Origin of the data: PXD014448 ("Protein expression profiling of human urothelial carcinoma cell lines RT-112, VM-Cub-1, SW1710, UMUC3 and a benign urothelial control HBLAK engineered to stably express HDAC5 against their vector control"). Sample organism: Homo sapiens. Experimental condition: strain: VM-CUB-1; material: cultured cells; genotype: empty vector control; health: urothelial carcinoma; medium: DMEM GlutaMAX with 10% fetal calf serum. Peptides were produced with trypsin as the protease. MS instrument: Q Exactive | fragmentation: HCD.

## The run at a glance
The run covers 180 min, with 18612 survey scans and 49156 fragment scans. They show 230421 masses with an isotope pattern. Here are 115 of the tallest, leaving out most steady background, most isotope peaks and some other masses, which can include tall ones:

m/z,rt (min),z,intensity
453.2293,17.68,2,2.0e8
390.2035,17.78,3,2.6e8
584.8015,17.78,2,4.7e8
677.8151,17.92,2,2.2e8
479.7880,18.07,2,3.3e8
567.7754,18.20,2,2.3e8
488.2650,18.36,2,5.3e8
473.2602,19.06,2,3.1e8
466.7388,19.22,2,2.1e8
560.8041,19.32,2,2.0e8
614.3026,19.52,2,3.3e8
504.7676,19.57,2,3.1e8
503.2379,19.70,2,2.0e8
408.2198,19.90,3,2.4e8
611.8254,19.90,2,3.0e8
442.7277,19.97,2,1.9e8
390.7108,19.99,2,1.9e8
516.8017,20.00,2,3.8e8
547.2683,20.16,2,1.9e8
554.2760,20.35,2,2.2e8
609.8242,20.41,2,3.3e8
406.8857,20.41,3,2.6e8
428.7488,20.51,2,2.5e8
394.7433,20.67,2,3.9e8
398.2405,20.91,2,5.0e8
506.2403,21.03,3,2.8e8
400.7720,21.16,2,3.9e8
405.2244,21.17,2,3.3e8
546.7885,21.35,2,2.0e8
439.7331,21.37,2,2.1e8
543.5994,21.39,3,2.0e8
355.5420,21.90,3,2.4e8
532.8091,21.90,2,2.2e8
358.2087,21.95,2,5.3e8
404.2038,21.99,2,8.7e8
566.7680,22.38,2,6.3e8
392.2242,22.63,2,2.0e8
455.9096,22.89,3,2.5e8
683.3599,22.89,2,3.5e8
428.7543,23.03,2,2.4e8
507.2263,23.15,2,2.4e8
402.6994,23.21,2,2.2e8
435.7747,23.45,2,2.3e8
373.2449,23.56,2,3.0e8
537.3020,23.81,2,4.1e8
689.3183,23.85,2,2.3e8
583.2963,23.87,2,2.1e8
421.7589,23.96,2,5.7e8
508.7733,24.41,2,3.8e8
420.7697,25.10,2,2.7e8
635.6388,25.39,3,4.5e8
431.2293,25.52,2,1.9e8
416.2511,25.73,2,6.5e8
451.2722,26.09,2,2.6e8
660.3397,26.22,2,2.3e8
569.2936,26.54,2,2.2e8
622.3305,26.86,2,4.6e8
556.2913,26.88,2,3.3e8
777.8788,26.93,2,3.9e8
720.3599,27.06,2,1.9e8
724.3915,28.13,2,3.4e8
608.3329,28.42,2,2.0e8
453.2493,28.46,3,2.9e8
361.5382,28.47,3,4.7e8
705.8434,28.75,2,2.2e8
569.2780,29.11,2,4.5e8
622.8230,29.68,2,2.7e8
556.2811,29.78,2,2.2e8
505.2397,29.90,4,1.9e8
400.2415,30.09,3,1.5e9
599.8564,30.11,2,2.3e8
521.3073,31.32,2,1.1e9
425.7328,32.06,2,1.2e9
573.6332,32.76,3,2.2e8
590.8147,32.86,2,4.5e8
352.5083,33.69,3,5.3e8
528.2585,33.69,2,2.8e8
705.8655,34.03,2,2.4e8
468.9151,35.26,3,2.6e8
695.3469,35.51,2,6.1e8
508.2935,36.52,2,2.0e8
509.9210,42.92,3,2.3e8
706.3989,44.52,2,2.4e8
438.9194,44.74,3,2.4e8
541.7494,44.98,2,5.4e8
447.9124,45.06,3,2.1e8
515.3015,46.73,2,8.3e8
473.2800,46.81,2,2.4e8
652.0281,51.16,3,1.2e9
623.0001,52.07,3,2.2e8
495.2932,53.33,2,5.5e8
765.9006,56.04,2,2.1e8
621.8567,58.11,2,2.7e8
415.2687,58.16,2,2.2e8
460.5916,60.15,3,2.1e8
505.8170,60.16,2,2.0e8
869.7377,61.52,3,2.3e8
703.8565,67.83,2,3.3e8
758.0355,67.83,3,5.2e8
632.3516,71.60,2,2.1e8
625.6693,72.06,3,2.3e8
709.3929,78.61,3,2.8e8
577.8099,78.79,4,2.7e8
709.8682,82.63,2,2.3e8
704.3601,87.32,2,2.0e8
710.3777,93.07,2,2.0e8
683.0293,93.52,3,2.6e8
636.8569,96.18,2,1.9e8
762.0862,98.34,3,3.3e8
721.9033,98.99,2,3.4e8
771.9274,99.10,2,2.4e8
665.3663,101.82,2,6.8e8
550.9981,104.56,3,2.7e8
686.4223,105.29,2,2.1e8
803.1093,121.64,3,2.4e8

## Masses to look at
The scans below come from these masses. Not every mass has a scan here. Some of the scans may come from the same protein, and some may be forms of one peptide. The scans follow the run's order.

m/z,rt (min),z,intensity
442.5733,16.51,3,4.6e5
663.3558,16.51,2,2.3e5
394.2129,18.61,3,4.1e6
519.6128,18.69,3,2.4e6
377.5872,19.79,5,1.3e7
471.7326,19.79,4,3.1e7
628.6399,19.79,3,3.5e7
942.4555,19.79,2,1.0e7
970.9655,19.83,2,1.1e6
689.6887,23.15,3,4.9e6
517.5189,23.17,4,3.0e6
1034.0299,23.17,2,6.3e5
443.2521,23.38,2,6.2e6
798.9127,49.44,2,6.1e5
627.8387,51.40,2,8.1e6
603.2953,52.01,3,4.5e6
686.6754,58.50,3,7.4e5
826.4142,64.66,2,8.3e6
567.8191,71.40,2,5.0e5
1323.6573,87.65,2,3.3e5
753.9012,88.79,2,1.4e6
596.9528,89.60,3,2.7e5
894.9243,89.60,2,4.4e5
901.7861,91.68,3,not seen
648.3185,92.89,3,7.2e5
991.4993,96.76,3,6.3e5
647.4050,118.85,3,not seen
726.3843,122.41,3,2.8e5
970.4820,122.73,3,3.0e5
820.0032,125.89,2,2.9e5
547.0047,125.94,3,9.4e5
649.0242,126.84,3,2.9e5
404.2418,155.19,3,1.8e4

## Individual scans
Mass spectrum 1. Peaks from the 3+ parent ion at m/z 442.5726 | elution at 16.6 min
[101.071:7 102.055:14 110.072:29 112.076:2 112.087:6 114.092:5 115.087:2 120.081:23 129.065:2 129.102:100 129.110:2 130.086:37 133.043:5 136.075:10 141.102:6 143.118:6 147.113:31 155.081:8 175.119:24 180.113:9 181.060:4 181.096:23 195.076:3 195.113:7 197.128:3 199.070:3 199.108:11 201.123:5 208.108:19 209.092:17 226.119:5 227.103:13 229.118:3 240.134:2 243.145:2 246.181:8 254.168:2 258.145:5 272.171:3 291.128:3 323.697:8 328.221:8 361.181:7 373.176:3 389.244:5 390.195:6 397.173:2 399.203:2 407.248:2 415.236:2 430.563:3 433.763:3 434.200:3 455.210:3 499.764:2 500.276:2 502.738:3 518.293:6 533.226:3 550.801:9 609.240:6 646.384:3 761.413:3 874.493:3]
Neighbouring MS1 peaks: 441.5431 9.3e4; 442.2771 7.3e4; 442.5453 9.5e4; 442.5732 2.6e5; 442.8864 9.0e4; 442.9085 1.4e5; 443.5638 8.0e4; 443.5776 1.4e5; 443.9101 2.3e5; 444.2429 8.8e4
ID: QPPEIDKKNEK - confident
From: Protein LYRIC (MTDH, Q86UE4)
Explained peaks: 147.113 [y(1)], 390.195 [y(3)], 518.293 [y(4)], 646.384 [y(5)], 323.697 [y(5)^2+], 761.413 [y(6)], 874.493 [y(7)], 550.801 [y(9)^2+], 226.119 [b(2)], 129.102 [y(1)-H2O], 130.086 [y(1)-NH3], 258.145 [y(2)-H2O], 373.176 [y(3)-NH3], 500.276 [y(4)-H2O], 208.108 [b(2)-H2O], 209.092 [b(2)-NH3], 434.200 [b(4)-H2O], 101.071 [a(1)], 455.210 [internal PEID], 102.055 [immonium E]

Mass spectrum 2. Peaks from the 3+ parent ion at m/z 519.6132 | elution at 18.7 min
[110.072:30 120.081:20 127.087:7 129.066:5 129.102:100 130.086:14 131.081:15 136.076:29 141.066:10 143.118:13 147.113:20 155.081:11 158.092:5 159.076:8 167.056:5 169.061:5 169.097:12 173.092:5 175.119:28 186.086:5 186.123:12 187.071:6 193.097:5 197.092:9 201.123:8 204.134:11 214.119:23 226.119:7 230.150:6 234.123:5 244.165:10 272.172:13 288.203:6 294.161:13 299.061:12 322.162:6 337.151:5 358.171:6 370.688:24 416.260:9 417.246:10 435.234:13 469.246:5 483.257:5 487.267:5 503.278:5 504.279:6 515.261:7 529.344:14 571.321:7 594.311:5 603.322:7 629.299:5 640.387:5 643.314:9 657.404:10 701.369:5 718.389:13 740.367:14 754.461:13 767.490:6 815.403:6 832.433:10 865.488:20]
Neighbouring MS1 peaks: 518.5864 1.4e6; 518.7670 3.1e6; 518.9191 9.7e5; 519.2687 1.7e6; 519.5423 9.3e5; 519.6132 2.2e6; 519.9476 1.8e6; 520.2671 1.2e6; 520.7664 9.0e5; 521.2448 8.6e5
ID: (+57.02)-TKEAGMQPQLQIR - leaning
From: Hypoxia up-regulated protein 1 (HYOU1, Q9Y4L1), if the peptide is right
Explained peaks: 175.119 [y(1)], 288.203 [y(2)], 416.260 [y(3)], 529.344 [y(4)], 657.404 [y(5)], 754.461 [y(6)], 159.076 [b(1)], 158.092 [y(1)-NH3], 865.488 [y(7)-NH3], 469.246 [b(4)-H2O], 131.081 [a(1)]

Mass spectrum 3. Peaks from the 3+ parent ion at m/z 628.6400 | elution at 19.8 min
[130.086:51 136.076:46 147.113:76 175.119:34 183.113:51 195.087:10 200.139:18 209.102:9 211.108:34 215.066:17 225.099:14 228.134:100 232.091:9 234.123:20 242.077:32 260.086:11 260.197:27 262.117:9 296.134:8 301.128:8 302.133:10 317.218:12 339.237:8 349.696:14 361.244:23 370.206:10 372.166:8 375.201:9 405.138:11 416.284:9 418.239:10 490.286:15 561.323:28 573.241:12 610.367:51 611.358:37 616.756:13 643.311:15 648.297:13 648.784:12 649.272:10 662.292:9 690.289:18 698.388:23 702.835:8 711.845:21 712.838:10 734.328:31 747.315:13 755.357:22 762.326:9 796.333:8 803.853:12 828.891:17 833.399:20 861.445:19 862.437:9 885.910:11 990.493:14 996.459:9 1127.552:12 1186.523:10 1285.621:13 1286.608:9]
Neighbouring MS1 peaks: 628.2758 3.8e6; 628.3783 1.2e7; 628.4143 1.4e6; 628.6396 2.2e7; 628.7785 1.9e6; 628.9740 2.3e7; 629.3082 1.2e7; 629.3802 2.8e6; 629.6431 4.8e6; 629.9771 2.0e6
ID: LNFSHGTHEYHAETIK - confident
From: Pyruvate kinase PKM (PKM, P14618)
Explained peaks: 147.113 [y(1)], 260.197 [y(2)], 361.244 [y(3)], 490.286 [y(4)], 561.323 [y(5)], 698.388 [y(6)], 349.696 [y(6)^2+], 861.445 [y(7)], 990.493 [y(8)], 1127.552 [y(9)], 1285.621 [y(11)], 643.311 [y(11)^2+], 711.845 [y(12)^2+], 755.357 [y(13)^2+], 828.891 [y(14)^2+], 885.910 [y(15)^2+], 228.134 [b(2)], 375.201 [b(3)], 1186.523 [b(10)], 662.292 [b(11)^2+], 762.326 [b(13)^2+], 130.086 [y(1)-NH3], 702.835 [y(12)-H2O^2+], 211.108 [b(2)-NH3], 803.853 [b(14)-H2O^2+], 200.139 [a(2)], 195.087 [internal HG], 209.102 [internal HA], 225.099 [internal SH], 234.123 [internal NF-CO], 262.117 [internal NF], 296.134 [internal HGT], 301.128 [internal YH], 302.133 [internal AET], 372.166 [internal FSH], 136.076 [immonium Y]

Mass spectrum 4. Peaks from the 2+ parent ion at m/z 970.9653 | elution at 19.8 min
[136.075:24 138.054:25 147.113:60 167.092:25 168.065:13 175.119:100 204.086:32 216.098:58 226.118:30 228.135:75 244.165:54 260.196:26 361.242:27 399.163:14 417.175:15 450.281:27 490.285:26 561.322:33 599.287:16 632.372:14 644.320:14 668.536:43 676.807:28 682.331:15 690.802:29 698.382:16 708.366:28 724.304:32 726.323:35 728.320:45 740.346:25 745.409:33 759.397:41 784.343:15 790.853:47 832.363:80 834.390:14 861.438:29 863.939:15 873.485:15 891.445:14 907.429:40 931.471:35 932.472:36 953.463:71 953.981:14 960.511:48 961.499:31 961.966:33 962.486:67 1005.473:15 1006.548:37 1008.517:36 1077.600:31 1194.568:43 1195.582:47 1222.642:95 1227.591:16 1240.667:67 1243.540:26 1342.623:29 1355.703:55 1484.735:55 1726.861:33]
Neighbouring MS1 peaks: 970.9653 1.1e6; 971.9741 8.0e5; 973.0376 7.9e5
Compared with scan 3, this peptide measures about 57.02 Da heavier. The peaks in common include scan 3's b(2), y(1), y(2), y(3), y(4), y(5), y(6) and y(7). Moved by the same mass, divided by the ion's charge: that scan's b(10) to 1243.540, b(11)^2+ to 690.802, b(13)^2+ to 790.853, y(11) to 1342.623, y(12)^2+ to 740.346.
ID: LNFSHGTH(+57.02)EYHAETIK - leaning
From: Pyruvate kinase PKM (PKM, P14618), if the peptide is right
Explained peaks: 147.113 [y(1)], 260.196 [y(2)], 361.242 [y(3)], 490.285 [y(4)], 561.322 [y(5)], 698.382 [y(6)], 861.438 [y(7)], 1342.623 [y(11)], 740.346 [y(12)^2+], 228.135 [b(2)], 599.287 [b(5)], 1243.540 [b(10)], 690.802 [b(11)^2+], 726.323 [b(12)^2+], 790.853 [b(13)^2+], 832.363 [b(14)-H2O^2+], 961.966 [prec-H2O^2+], 136.075 [immonium Y]

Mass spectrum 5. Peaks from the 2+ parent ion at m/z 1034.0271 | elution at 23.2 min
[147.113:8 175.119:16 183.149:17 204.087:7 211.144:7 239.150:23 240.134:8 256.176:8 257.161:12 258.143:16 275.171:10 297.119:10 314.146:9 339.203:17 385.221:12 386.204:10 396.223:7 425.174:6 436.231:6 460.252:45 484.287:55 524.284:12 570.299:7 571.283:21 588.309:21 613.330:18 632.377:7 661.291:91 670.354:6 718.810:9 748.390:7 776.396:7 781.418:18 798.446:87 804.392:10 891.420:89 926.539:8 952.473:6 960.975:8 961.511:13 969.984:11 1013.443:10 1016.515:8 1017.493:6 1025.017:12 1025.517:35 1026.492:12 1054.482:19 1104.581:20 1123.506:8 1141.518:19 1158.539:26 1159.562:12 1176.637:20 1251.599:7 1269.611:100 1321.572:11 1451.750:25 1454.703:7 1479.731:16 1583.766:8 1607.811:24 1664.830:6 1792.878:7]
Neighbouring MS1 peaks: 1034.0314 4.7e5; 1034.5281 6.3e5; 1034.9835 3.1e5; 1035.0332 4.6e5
ID: VRIDEYDYSKPIQGQQK - confident
From: Succinate dehydrogenase [ubiquinone] flavoprotein subunit, mitochondrial (SDHA, P31040)
Explained peaks: 147.113 [y(1)], 275.171 [y(2)], 460.252 [y(4)], 588.309 [y(5)], 798.446 [y(7)], 926.539 [y(8)], 1176.637 [y(10)], 1583.766 [y(13)], 256.176 [b(2)], 484.287 [b(4)], 613.330 [b(5)], 776.396 [b(6)], 891.420 [b(7)], 1054.482 [b(8)], 1141.518 [b(9)], 1269.611 [b(10)], 1479.731 [b(12)], 1607.811 [b(13)], 1664.830 [b(14)], 1792.878 [b(15)], 960.975 [b(16)^2+], 257.161 [y(2)-H2O], 258.143 [y(2)-NH3], 385.221 [y(3)-H2O], 386.204 [y(3)-NH3], 571.283 [y(5)-NH3], 781.418 [y(7)-NH3], 239.150 [b(2)-NH3], 1123.506 [b(9)-H2O], 1251.599 [b(10)-H2O], 1026.492 [a(8)], 1451.750 [a(12)], 1025.017 [prec-H2O^2+], 1025.517 [prec-NH3^2+], 183.149 [internal PI-CO], 211.144 [internal PI], 314.146 [internal QGQ], 339.203 [internal PIQ], 396.223 [internal PIQG], 524.284 [internal PIQGQ]

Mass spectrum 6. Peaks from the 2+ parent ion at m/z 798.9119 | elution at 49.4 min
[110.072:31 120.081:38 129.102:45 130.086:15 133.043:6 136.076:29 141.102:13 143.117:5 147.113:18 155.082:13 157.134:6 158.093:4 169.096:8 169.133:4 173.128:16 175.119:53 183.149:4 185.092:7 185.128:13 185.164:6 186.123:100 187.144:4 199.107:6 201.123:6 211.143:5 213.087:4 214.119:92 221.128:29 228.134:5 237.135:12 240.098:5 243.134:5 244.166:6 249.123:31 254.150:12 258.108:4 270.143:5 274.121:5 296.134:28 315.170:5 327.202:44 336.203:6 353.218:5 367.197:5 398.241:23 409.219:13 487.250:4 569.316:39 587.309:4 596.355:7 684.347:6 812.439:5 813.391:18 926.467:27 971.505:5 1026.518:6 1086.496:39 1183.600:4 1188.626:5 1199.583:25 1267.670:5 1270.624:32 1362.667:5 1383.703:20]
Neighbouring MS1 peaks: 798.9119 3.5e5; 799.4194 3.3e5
ID: (+57.02)-GVIALC(+57.02)IEDGSIHR - leaning
From: Succinate dehydrogenase [ubiquinone] flavoprotein subunit, mitochondrial (SDHA, P31040), if the peptide is right
Explained peaks: 175.119 [y(1)], 569.316 [y(5)], 684.347 [y(6)], 813.391 [y(7)], 926.467 [y(8)], 1086.496 [y(9)], 1199.583 [y(10)], 1270.624 [y(11)], 1383.703 [y(12)], 214.119 [b(2)], 327.202 [b(3)], 398.241 [b(4)], 158.093 [y(1)-NH3], 186.123 [a(2)], 157.134 [internal IA-CO], 173.128 [internal SI-CO], 185.128 [internal IA], 201.123 [internal SI], 243.134 [internal IE], 274.121 [internal LC(+57.02)], 110.072 [immonium H], 133.043 [immonium C(cam)]

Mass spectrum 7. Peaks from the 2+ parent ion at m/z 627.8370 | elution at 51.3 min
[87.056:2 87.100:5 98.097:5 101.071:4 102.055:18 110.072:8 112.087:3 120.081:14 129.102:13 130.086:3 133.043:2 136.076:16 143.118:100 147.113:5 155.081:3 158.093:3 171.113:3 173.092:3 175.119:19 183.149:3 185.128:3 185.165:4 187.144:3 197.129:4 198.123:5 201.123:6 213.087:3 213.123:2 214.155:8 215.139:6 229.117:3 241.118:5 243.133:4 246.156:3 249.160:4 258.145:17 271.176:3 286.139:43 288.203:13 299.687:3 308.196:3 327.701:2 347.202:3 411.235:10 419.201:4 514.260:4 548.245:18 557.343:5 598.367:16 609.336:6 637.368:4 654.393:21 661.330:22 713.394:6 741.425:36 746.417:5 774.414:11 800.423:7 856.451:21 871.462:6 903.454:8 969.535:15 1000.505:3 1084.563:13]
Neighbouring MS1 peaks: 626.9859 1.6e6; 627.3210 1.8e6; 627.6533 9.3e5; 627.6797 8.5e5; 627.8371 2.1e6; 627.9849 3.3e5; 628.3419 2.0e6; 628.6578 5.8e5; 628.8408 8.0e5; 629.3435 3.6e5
ID: (+57.02)-LDIDSPPITAR - fairly confident
From: Pyruvate kinase PKM (PKM, P14618)
Explained peaks: 175.119 [y(1)], 246.156 [y(2)], 347.202 [y(3)], 557.343 [y(5)], 654.393 [y(6)], 327.701 [y(6)^2+], 741.425 [y(7)], 856.451 [y(8)], 969.535 [y(9)], 1084.563 [y(10)], 171.113 [b(1)], 286.139 [b(2)], 158.093 [y(1)-NH3], 637.368 [y(6)-NH3], 143.118 [a(1)], 258.145 [a(2)], 155.081 [internal TA-H2O], 173.092 [internal TA], 187.144 [internal IT-CO], 197.129 [internal IT-H2O], 201.123 [internal DI-CO], 215.139 [internal IT], 229.117 [internal DI], 308.196 [internal PPI], 112.087 [immonium R-NH3]

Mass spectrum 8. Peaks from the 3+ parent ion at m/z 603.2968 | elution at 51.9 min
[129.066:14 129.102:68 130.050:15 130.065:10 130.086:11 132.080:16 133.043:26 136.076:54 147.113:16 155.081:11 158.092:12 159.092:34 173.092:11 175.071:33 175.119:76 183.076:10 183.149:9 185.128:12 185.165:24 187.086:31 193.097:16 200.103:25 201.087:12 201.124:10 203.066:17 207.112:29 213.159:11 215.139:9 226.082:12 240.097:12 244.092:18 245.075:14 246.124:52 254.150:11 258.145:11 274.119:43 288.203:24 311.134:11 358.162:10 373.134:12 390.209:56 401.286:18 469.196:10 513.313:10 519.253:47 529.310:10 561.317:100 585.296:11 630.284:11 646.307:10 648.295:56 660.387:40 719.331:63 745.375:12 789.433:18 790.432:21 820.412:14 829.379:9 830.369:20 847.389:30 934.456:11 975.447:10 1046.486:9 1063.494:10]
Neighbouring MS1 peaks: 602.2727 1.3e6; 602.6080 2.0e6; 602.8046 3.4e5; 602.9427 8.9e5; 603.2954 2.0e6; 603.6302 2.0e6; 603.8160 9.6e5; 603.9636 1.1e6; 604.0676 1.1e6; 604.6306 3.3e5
ID: DSDSKLVENC(+57.02)VC(+57.02)LLR - confident
From: Catenin delta-1 (CTNND1, O60716)
Explained peaks: 175.119 [y(1)], 288.203 [y(2)], 401.286 [y(3)], 561.317 [y(4)], 660.387 [y(5)], 820.412 [y(6)], 934.456 [y(7)], 1063.494 [y(8)], 203.066 [b(2)], 646.307 [b(6)], 745.375 [b(7)], 158.092 [y(1)-NH3], 1046.486 [y(8)-NH3], 175.071 [a(2)], 133.043 [immonium C(cam)]

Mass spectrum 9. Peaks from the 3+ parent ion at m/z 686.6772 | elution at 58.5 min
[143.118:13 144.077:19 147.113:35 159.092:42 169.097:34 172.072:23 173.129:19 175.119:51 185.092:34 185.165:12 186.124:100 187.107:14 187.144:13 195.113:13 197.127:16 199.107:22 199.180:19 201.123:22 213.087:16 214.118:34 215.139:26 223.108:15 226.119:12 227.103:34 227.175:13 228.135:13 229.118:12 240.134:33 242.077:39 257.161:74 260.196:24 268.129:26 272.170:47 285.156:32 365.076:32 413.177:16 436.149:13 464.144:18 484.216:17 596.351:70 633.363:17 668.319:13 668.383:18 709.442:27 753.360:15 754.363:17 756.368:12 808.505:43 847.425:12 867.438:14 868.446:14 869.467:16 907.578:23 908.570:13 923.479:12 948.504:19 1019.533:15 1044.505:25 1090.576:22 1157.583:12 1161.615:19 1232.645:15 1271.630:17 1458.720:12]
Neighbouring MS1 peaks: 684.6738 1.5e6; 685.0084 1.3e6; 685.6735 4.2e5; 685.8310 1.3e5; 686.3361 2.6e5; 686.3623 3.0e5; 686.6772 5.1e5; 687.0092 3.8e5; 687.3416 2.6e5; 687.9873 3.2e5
ID: (+57.02)-NLEPEWAAAASEVKEQTK - fairly confident
From: Protein disulfide-isomerase A6 (PDIA6, Q15084)
Explained peaks: 147.113 [y(1)], 633.363 [y(5)], 948.504 [y(8)], 1019.533 [y(9)], 1090.576 [y(10)], 1161.615 [y(11)], 1232.645 [y(12)], 172.072 [b(1)], 285.156 [b(2)], 268.129 [b(2)-NH3], 144.077 [a(1)], 257.161 [a(2)], 214.118 [internal AAA], 484.216 [internal PEWA], 159.092 [immonium W]

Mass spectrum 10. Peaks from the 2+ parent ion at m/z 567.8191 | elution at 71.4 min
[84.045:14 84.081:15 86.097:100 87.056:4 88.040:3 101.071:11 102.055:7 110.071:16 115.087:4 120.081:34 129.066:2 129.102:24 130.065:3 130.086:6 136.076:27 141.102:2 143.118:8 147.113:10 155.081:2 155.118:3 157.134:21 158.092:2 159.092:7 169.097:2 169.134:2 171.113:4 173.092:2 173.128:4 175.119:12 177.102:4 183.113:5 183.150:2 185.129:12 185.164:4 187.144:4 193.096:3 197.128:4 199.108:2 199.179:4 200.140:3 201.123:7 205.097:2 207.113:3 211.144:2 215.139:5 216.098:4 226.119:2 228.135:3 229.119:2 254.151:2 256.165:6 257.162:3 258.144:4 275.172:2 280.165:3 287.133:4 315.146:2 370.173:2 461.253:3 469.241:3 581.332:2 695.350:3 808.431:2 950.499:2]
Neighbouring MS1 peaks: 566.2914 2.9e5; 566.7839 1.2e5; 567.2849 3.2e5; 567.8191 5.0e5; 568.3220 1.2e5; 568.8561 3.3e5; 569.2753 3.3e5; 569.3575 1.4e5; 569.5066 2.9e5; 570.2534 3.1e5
ID: AIAALSFWQK - confident
From: TraB domain-containing protein (TRABD, Q9H4I3)
Explained peaks: 147.113 [y(1)], 275.172 [y(2)], 461.253 [y(3)], 695.350 [y(5)], 808.431 [y(6)], 950.499 [y(8)], 185.129 [b(2)], 256.165 [b(3)], 129.102 [y(1)-H2O], 130.086 [y(1)-NH3], 257.162 [y(2)-H2O], 258.144 [y(2)-NH3], 157.134 [a(2)], 173.128 [internal LS-CO], 183.113 [internal LS-H2O], 201.123 [internal LS], 315.146 [internal WQ], 84.045 [immonium Q-NH3], 84.081 [immonium K-NH3], 86.097 [immonium L/I], 101.071 [immonium Q], 120.081 [immonium F], 159.092 [immonium W]

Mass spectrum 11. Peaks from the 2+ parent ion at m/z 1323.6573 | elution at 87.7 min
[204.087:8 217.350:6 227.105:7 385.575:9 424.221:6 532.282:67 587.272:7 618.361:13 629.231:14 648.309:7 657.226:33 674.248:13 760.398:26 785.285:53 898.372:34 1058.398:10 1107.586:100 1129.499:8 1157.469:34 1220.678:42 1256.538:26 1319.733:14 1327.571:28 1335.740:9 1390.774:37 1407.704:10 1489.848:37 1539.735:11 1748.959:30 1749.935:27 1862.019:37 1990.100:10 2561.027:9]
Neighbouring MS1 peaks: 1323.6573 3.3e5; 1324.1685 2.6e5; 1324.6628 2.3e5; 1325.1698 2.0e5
ID: TC(+57.02)EEHQLC(+57.02)VVAVLPHILDTGAAGR - fairly confident
From: Protein disulfide-isomerase A6 (PDIA6, Q15084)
Explained peaks: 532.282 [y(6)], 760.398 [y(8)], 1107.586 [y(11)], 1220.678 [y(12)], 1319.733 [y(13)], 1390.774 [y(14)], 1489.848 [y(15)], 1748.959 [y(17)], 1862.019 [y(18)], 1990.100 [y(19)], 657.226 [b(5)], 785.285 [b(6)], 898.372 [b(7)], 1058.398 [b(8)], 1157.469 [b(9)], 1256.538 [b(10)], 1327.571 [b(11)], 1539.735 [b(13)], 629.231 [a(5)]

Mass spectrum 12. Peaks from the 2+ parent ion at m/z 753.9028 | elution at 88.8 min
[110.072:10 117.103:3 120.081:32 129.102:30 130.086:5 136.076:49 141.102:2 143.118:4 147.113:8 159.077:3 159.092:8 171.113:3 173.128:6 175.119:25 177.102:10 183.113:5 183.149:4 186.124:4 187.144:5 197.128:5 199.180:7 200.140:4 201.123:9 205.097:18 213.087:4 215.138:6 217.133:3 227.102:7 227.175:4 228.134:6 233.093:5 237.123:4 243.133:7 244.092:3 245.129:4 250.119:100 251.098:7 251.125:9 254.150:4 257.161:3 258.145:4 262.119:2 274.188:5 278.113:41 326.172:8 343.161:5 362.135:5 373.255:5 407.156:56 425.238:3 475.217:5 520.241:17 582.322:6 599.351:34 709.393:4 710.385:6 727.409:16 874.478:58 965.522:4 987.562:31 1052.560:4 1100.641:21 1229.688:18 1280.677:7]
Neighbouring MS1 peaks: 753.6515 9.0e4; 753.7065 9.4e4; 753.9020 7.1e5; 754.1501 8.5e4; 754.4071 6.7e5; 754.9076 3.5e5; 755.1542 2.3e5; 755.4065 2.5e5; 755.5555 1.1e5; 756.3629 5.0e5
ID: (+57.02)-GYELLFQPEVVR - leaning
From: Catenin delta-1 (CTNND1, O60716), if the peptide is right
Explained peaks: 175.119 [y(1)], 274.188 [y(2)], 373.255 [y(3)], 599.351 [y(5)], 727.409 [y(6)], 874.478 [y(7)], 987.562 [y(8)], 1100.641 [y(9)], 1229.688 [y(10)], 278.113 [b(2)], 407.156 [b(3)], 520.241 [b(4)], 257.161 [y(2)-NH3], 582.322 [y(5)-NH3], 709.393 [y(6)-H2O], 710.385 [y(6)-NH3], 250.119 [a(2)], 199.180 [internal LL-CO], 215.138 [internal EL-CO], 227.102 [internal PE], 227.175 [internal LL], 243.133 [internal EL], 326.172 [internal PEV], 425.238 [internal PEVV], 120.081 [immonium F], 136.076 [immonium Y]

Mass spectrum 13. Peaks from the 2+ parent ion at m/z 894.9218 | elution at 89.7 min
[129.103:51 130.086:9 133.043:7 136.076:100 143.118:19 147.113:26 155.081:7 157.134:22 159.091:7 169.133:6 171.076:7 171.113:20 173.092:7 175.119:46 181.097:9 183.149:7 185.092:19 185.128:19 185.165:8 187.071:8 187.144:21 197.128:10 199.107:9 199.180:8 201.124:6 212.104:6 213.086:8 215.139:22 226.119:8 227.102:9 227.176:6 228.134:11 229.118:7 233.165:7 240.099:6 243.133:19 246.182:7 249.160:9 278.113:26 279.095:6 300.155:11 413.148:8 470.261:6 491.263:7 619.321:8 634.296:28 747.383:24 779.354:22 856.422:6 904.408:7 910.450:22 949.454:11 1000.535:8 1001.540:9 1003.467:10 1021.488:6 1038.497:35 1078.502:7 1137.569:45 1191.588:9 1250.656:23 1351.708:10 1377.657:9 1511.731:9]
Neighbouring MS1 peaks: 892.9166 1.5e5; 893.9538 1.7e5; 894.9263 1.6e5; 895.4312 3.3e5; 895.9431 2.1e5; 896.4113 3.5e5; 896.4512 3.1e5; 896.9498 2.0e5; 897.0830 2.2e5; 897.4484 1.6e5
ID: YNC(+57.02)TIVQYIGELC(+57.02)R - confident
From: Long-chain fatty acid transport protein 4 (SLC27A4, Q6P1M0)
Explained peaks: 175.119 [y(1)], 634.296 [y(5)], 747.383 [y(6)], 910.450 [y(7)], 1038.497 [y(8)], 1137.569 [y(9)], 1250.656 [y(10)], 1351.708 [y(11)], 1511.731 [y(12)], 278.113 [b(2)], 300.155 [internal IGE], 133.043 [immonium C(cam)], 136.076 [immonium Y]

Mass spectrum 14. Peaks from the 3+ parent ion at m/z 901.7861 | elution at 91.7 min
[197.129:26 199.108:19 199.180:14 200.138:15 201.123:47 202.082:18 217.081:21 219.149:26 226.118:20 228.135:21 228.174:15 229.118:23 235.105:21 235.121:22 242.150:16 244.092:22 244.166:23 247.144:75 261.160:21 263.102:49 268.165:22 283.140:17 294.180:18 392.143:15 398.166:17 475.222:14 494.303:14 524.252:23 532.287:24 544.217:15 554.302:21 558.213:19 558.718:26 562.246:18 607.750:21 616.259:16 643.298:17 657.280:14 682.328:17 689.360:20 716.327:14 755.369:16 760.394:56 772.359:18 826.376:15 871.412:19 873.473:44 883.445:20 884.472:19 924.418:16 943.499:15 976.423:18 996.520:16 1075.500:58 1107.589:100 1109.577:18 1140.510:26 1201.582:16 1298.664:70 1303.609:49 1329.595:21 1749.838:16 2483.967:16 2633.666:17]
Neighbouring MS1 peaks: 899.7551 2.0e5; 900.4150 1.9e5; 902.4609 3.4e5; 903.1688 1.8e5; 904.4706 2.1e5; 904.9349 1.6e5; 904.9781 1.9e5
ID: TC(+57.02)EEH(+57.02)QLC(+57.02)VVAVLPHILDTGAAGR - doubtful / (+57.02)-TC(+57.02)EEHQLC(+57.02)VVAVLPHILDTGAAGR - doubtful
The peaks do not settle the modification site.
From: Protein disulfide-isomerase A6 (PDIA6, Q15084), if the peptide is right
Explained peaks (top candidate): 532.287 [y(6)], 760.394 [y(8)], 873.473 [y(9)], 1107.589 [y(11)], 554.302 [y(11)^2+], 558.213 [b(8)^2+], 607.750 [b(9)^2+], 657.280 [b(10)^2+], 558.718 [b(8)^2+ M+1]

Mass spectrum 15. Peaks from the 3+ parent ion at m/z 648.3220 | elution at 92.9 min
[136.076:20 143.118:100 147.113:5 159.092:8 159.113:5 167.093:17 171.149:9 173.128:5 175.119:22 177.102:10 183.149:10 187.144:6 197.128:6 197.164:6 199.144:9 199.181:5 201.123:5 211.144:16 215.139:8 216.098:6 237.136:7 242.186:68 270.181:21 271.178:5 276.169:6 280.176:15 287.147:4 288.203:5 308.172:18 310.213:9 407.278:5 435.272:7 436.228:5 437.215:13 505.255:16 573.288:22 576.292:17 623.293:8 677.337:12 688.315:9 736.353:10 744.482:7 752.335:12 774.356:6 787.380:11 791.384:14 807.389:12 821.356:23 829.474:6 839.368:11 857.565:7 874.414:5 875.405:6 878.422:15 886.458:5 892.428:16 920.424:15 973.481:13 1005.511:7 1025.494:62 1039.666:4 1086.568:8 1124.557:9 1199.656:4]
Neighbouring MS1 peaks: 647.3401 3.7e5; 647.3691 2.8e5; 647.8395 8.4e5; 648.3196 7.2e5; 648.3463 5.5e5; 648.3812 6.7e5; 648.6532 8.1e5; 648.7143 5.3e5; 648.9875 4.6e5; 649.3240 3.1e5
ID: (+57.02)-HIEWESVLTNTAGC(+57.02)LR - tentative / H(+57.02)IEWESVLTNTAGC(+57.02)LR - doubtful
The peaks do not settle the modification site.
From: Catenin delta-1 (CTNND1, O60716), if the peptide is right
Explained peaks (top candidate): 175.119 [y(1)], 288.203 [y(2)], 505.255 [y(4)], 576.292 [y(5)], 677.337 [y(6)], 791.384 [y(7)], 892.428 [y(8)], 1005.511 [y(9)], 308.172 [b(2)], 437.215 [b(3)], 623.293 [b(4)], 752.335 [b(5)], 839.368 [b(6)], 271.178 [y(2)-NH3], 774.356 [y(7)-NH3], 874.414 [y(8)-H2O], 875.405 [y(8)-NH3], 1086.568 [y(10)-H2O], 821.356 [b(6)-H2O], 920.424 [b(7)-H2O], 167.093 [a(1)], 280.176 [a(2)], 159.092 [immonium W]

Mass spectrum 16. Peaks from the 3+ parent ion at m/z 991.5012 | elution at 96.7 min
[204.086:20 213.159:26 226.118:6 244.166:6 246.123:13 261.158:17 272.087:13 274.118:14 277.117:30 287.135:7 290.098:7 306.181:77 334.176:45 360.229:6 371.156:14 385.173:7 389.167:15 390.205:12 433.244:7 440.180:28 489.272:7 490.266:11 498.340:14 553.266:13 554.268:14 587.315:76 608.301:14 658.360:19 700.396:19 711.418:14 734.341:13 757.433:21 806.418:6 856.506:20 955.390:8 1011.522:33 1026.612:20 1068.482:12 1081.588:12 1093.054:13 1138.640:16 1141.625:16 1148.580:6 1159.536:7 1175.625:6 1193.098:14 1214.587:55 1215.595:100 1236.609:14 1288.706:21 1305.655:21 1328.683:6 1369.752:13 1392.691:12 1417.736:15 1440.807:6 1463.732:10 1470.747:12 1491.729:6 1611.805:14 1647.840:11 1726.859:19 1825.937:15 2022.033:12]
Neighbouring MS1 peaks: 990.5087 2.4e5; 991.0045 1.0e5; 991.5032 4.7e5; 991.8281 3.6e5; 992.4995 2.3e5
ID: VSDSISAQYPVVDH(+57.02)EFDAVVVGAGGAGLR - tentative
From: Succinate dehydrogenase [ubiquinone] flavoprotein subunit, mitochondrial (SDHA, P31040), if the peptide is right
Explained peaks: 658.360 [y(8)], 757.433 [y(9)], 856.506 [y(10)], 1026.612 [y(12)], 1141.625 [y(13)], 1288.706 [y(14)], 1417.736 [y(15)], 1611.805 [y(16)], 806.418 [y(16)^2+], 1726.859 [y(17)], 1825.937 [y(18)], 2022.033 [y(20)], 1011.522 [y(20)^2+], 1093.054 [y(21)^2+], 389.167 [b(4)], 1148.580 [y(22)-NH3^2+], 371.156 [b(4)-H2O], 272.087 [internal SDS-H2O], 287.135 [internal SAQ], 290.098 [internal SDS]

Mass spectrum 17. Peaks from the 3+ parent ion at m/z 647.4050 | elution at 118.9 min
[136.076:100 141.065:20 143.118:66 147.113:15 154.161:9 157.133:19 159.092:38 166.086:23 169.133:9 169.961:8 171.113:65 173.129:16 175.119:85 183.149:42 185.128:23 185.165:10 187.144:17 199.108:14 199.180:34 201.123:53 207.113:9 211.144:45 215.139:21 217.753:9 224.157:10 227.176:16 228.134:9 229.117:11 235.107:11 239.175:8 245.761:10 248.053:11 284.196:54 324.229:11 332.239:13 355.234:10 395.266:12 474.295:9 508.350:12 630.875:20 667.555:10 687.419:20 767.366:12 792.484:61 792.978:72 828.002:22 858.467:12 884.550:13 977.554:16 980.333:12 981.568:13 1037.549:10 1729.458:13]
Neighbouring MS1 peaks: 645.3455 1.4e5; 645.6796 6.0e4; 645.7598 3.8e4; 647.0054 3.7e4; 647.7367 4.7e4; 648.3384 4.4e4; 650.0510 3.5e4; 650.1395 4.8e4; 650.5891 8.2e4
ID: AVLAPLIALVYSVPRLSR with an M+2 precursor - fairly confident
From: Thioredoxin-related transmembrane protein 2 (TMX2, Q9Y320)
Explained peaks: 175.119 [y(1)], 977.554 [y(8)], 630.875 [y(11)^2+], 687.419 [y(12)^2+], 792.484 [y(14)^2+], 828.002 [y(15)^2+], 884.550 [y(16)^2+], 171.113 [b(2)], 284.196 [b(3)], 355.234 [b(4)], 143.118 [a(2)], 157.133 [internal LA-CO], 173.129 [internal LS-CO], 183.149 [internal PL-CO], 185.128 [internal LA], 199.180 [internal LI-CO], 201.123 [internal LS], 211.144 [internal PL], 227.176 [internal LI], 324.229 [internal PLI], 395.266 [internal LAPL], 508.350 [internal PLIAL], 136.076 [immonium Y], 792.978 [y(14)^2+ M+1]

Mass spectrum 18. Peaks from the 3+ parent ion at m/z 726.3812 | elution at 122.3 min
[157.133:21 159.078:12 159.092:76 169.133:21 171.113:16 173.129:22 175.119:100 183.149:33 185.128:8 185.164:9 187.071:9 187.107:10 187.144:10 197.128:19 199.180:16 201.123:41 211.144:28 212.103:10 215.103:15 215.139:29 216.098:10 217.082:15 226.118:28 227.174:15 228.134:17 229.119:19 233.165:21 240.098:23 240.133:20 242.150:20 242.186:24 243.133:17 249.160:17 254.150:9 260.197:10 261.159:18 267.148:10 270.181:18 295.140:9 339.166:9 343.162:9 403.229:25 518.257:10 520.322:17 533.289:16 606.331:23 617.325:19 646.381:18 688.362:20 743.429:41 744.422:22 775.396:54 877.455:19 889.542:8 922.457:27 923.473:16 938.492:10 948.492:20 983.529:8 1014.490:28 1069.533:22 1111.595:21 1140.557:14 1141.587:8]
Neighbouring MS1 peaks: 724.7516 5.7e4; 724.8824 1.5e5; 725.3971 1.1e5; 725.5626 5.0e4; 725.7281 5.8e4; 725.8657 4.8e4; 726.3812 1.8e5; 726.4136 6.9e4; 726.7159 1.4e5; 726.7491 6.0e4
ID: LGLNDLPQSVAFFSAVDIDR - confident
From: DNA polymerase subunit gamma-1 (POLG, P54098)
Explained peaks: 175.119 [y(1)], 403.229 [y(3)], 518.257 [y(4)], 617.325 [y(5)], 688.362 [y(6)], 775.396 [y(7)], 922.457 [y(8)], 1069.533 [y(9)], 1140.557 [y(10)], 171.113 [b(2)], 938.492 [b(9)], 343.162 [internal LND]

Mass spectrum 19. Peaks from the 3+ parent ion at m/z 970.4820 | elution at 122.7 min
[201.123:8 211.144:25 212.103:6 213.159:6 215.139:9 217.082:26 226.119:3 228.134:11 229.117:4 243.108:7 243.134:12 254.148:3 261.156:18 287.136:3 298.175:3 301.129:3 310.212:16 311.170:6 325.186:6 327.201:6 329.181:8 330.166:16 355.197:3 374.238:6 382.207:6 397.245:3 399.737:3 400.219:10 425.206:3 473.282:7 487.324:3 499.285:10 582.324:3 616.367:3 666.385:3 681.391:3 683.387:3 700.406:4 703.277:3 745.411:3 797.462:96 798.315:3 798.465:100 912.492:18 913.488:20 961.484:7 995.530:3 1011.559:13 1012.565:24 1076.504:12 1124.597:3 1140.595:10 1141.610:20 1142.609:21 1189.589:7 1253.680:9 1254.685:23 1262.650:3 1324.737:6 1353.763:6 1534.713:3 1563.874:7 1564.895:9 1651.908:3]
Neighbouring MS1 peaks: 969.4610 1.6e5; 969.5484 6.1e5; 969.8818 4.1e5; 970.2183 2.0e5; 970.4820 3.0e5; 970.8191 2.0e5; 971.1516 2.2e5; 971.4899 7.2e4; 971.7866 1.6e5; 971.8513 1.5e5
ID: SELVNWYLKEIESEIDSEEELINK - confident
From: DNA replication licensing factor MCM6 (MCM6, Q14566)
Explained peaks: 261.156 [y(2)], 374.238 [y(3)], 487.324 [y(4)], 616.367 [y(5)], 745.411 [y(6)], 961.484 [y(8)], 1076.504 [y(9)], 1189.589 [y(10)], 1534.713 [y(13)], 217.082 [b(2)], 330.166 [b(3)], 1262.650 [b(10)]

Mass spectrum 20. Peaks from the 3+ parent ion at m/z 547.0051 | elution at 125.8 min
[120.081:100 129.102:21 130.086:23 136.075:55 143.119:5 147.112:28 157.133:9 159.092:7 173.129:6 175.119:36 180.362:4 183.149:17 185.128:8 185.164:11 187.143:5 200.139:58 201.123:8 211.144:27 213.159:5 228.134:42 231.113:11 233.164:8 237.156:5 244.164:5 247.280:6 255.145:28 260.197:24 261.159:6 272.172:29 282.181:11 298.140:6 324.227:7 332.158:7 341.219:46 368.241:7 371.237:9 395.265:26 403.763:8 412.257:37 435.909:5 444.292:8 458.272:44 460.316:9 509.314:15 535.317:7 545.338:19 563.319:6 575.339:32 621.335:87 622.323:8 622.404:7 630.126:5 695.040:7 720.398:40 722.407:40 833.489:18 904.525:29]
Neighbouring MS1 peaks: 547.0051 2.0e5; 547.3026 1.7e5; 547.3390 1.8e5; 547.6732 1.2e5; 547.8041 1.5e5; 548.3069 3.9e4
ID: (+57.02)-AVLAPLIALVYSVPR - leaning
From: Thioredoxin-related transmembrane protein 2 (TMX2, Q9Y320), if the peptide is right
Explained peaks: 175.119 [y(1)], 272.172 [y(2)], 371.237 [y(3)], 458.272 [y(4)], 621.335 [y(5)], 720.398 [y(6)], 833.489 [y(7)], 904.525 [y(8)], 228.134 [b(2)], 341.219 [b(3)], 412.257 [b(4)], 509.314 [b(5)], 255.145 [y(2)-NH3], 200.139 [a(2)], 157.133 [internal LA-CO], 183.149 [internal PL-CO], 185.128 [internal LA], 185.164 [internal VL-CO], 211.144 [internal PL], 213.159 [internal VL], 282.181 [internal LAP], 324.227 [internal PLI], 395.265 [internal LAPL], 136.075 [immonium Y]

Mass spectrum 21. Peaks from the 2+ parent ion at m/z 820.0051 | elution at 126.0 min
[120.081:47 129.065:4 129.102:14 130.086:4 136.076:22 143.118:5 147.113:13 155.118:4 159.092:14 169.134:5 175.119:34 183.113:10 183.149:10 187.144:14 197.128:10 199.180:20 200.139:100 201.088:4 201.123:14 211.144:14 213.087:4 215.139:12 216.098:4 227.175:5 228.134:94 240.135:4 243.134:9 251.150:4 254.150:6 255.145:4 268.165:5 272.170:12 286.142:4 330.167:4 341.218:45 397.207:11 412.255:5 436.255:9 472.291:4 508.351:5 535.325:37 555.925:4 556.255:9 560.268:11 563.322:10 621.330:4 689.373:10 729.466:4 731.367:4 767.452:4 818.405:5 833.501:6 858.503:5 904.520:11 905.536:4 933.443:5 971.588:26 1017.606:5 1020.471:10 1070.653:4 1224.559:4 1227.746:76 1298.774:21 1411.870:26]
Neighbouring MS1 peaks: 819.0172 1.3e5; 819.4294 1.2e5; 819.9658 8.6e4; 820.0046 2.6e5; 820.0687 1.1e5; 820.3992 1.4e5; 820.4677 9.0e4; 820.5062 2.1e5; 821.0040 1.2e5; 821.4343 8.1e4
ID: (+57.02)-AVLAPLIALVYSVPR - fairly confident
From: Thioredoxin-related transmembrane protein 2 (TMX2, Q9Y320)
Explained peaks: 175.119 [y(1)], 272.170 [y(2)], 621.330 [y(5)], 904.520 [y(8)], 1017.606 [y(9)], 1227.746 [y(11)], 1298.774 [y(12)], 1411.870 [y(13)], 129.065 [b(1)], 228.134 [b(2)], 341.218 [b(3)], 412.255 [b(4)], 255.145 [y(2)-NH3], 200.139 [a(2)], 169.134 [internal VP-CO], 183.149 [internal PL-CO], 197.128 [internal VP], 199.180 [internal LI-CO], 211.144 [internal PL], 227.175 [internal LI], 508.351 [internal PLIAL], 136.076 [immonium Y]

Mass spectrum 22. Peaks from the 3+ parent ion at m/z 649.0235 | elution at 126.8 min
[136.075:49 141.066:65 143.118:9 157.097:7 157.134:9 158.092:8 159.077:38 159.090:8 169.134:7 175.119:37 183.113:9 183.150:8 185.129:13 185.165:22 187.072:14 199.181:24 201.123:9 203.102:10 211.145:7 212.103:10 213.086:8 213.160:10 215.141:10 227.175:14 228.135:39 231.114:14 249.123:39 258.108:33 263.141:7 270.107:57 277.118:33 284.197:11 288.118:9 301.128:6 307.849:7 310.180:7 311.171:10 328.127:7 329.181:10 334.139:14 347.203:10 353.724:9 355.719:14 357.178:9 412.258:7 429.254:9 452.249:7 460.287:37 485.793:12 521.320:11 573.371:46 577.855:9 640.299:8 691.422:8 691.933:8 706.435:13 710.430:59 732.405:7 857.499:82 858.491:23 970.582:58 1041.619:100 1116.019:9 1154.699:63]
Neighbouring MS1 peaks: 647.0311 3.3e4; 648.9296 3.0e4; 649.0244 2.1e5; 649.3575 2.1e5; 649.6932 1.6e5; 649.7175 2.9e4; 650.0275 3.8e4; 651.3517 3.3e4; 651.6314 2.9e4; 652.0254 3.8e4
ID: GTEFEGAVIALFHLLATR - confident
From: Protein transport protein Sec61 subunit alpha isoform 2 (SEC61A2, Q9H9S3)
Explained peaks: 175.119 [y(1)], 347.203 [y(3)], 460.287 [y(4)], 573.371 [y(5)], 710.430 [y(6)], 355.719 [y(6)^2+], 857.499 [y(7)], 429.254 [y(7)^2+], 970.582 [y(8)], 485.793 [y(8)^2+], 1041.619 [y(9)], 1154.699 [y(10)], 577.855 [y(10)^2+], 691.422 [y(13)^2+], 159.077 [b(2)], 288.118 [b(3)], 158.092 [y(1)-NH3], 141.066 [b(2)-H2O], 270.107 [b(3)-H2O], 157.134 [internal IA-CO], 185.129 [internal IA], 185.165 [internal VI-CO], 187.072 [internal EG], 199.181 [internal LL-CO], 213.160 [internal VI], 227.175 [internal LL], 228.135 [internal GAV], 249.123 [internal EF-CO], 258.108 [internal EGA], 277.118 [internal EF], 284.197 [internal AVI], 334.139 [internal FEG], 357.178 [internal EGAV]

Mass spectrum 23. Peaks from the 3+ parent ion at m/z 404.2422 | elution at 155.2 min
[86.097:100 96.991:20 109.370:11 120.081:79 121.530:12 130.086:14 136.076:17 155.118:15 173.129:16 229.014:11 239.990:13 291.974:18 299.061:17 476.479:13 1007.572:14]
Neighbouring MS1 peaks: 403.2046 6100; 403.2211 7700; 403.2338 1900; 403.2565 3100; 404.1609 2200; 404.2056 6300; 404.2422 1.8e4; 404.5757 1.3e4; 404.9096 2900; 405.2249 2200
ID: QAARRLELPR with an M+1 precursor - tentative / Q(+0.98)AARRLELPR - doubtful
The extra dalton could be deamidation or an isotope peak.
From: TraB domain-containing protein (TRABD, Q9H4I3), if the peptide is right
Explained peaks (top candidate): 86.097 [immonium L/I]

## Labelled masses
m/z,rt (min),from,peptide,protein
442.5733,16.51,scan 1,QPPEIDKKNEK,MTDH
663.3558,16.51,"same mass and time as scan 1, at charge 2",QPPEIDKKNEK,MTDH
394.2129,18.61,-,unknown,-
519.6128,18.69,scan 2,(+57.02)-TKEAGMQPQLQIR (uncertain),"HYOU1, if the peptide is right"
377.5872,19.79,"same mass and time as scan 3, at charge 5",LNFSHGTHEYHAETIK,PKM
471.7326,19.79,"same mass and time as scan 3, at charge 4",LNFSHGTHEYHAETIK,PKM
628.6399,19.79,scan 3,LNFSHGTHEYHAETIK,PKM
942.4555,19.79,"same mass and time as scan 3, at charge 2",LNFSHGTHEYHAETIK,PKM
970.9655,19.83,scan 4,LNFSHGTH(+57.02)EYHAETIK (uncertain),"PKM, if the peptide is right"
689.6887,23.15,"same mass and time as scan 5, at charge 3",VRIDEYDYSKPIQGQQK,SDHA
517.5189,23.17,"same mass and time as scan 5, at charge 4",VRIDEYDYSKPIQGQQK,SDHA
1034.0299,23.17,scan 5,VRIDEYDYSKPIQGQQK,SDHA
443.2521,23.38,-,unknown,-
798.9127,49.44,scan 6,(+57.02)-GVIALC(+57.02)IEDGSIHR (uncertain),"SDHA, if the peptide is right"
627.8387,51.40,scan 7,(+57.02)-LDIDSPPITAR,PKM
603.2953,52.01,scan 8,DSDSKLVENC(+57.02)VC(+57.02)LLR,CTNND1
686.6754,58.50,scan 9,(+57.02)-NLEPEWAAAASEVKEQTK,PDIA6
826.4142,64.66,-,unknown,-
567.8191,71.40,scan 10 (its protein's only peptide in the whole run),AIAALSFWQK,TRABD (rests on one peptide)
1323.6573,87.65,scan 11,TC(+57.02)EEHQLC(+57.02)VVAVLPHILDTGAAGR,PDIA6
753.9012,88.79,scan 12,(+57.02)-GYELLFQPEVVR (uncertain),"CTNND1, if the peptide is right"
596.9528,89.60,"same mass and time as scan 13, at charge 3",YNC(+57.02)TIVQYIGELC(+57.02)R,SLC27A4
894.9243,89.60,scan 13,YNC(+57.02)TIVQYIGELC(+57.02)R,SLC27A4
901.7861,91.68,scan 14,TC(+57.02)EEH(+57.02)QLC(+57.02)VVAVLPHILDTGAAGR (only a guess),"PDIA6, if the peptide is right"
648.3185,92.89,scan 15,(+57.02)-HIEWESVLTNTAGC(+57.02)LR (uncertain),"CTNND1, if the peptide is right"
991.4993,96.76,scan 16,VSDSISAQYPVVDH(+57.02)EFDAVVVGAGGAGLR (only a guess),"SDHA, if the peptide is right"
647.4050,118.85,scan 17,AVLAPLIALVYSVPRLSR with an M+2 precursor,TMX2
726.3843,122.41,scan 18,LGLNDLPQSVAFFSAVDIDR,POLG
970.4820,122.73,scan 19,SELVNWYLKEIESEIDSEEELINK,MCM6
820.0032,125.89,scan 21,(+57.02)-AVLAPLIALVYSVPR,TMX2
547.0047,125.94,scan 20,(+57.02)-AVLAPLIALVYSVPR (uncertain),"TMX2, if the peptide is right"
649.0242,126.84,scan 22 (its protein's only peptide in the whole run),GTEFEGAVIALFHLLATR,SEC61A2 (rests on one peptide)
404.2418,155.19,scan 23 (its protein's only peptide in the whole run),QAARRLELPR with an M+1 precursor (uncertain),"TRABD, if the peptide is right (rests on one peptide)"

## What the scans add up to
- Scans 3 and 7: 2 peptides of Pyruvate kinase PKM (PKM, P14618). These scans cover residues 33-43 and 74-89 of its 531 residues. Scan 4 may belong here too.
- Scans 9 and 11: 2 peptides of Protein disulfide-isomerase A6 (PDIA6, Q15084). These scans cover residues 195-212 and 290-313 of its 440 residues. Scan 14 may belong here too.
- Scans 17 and 21: 2 peptides of Thioredoxin-related transmembrane protein 2 (TMX2, Q9Y320). These scans cover residues 2-19 of its 296 residues. Scan 20 may belong here too.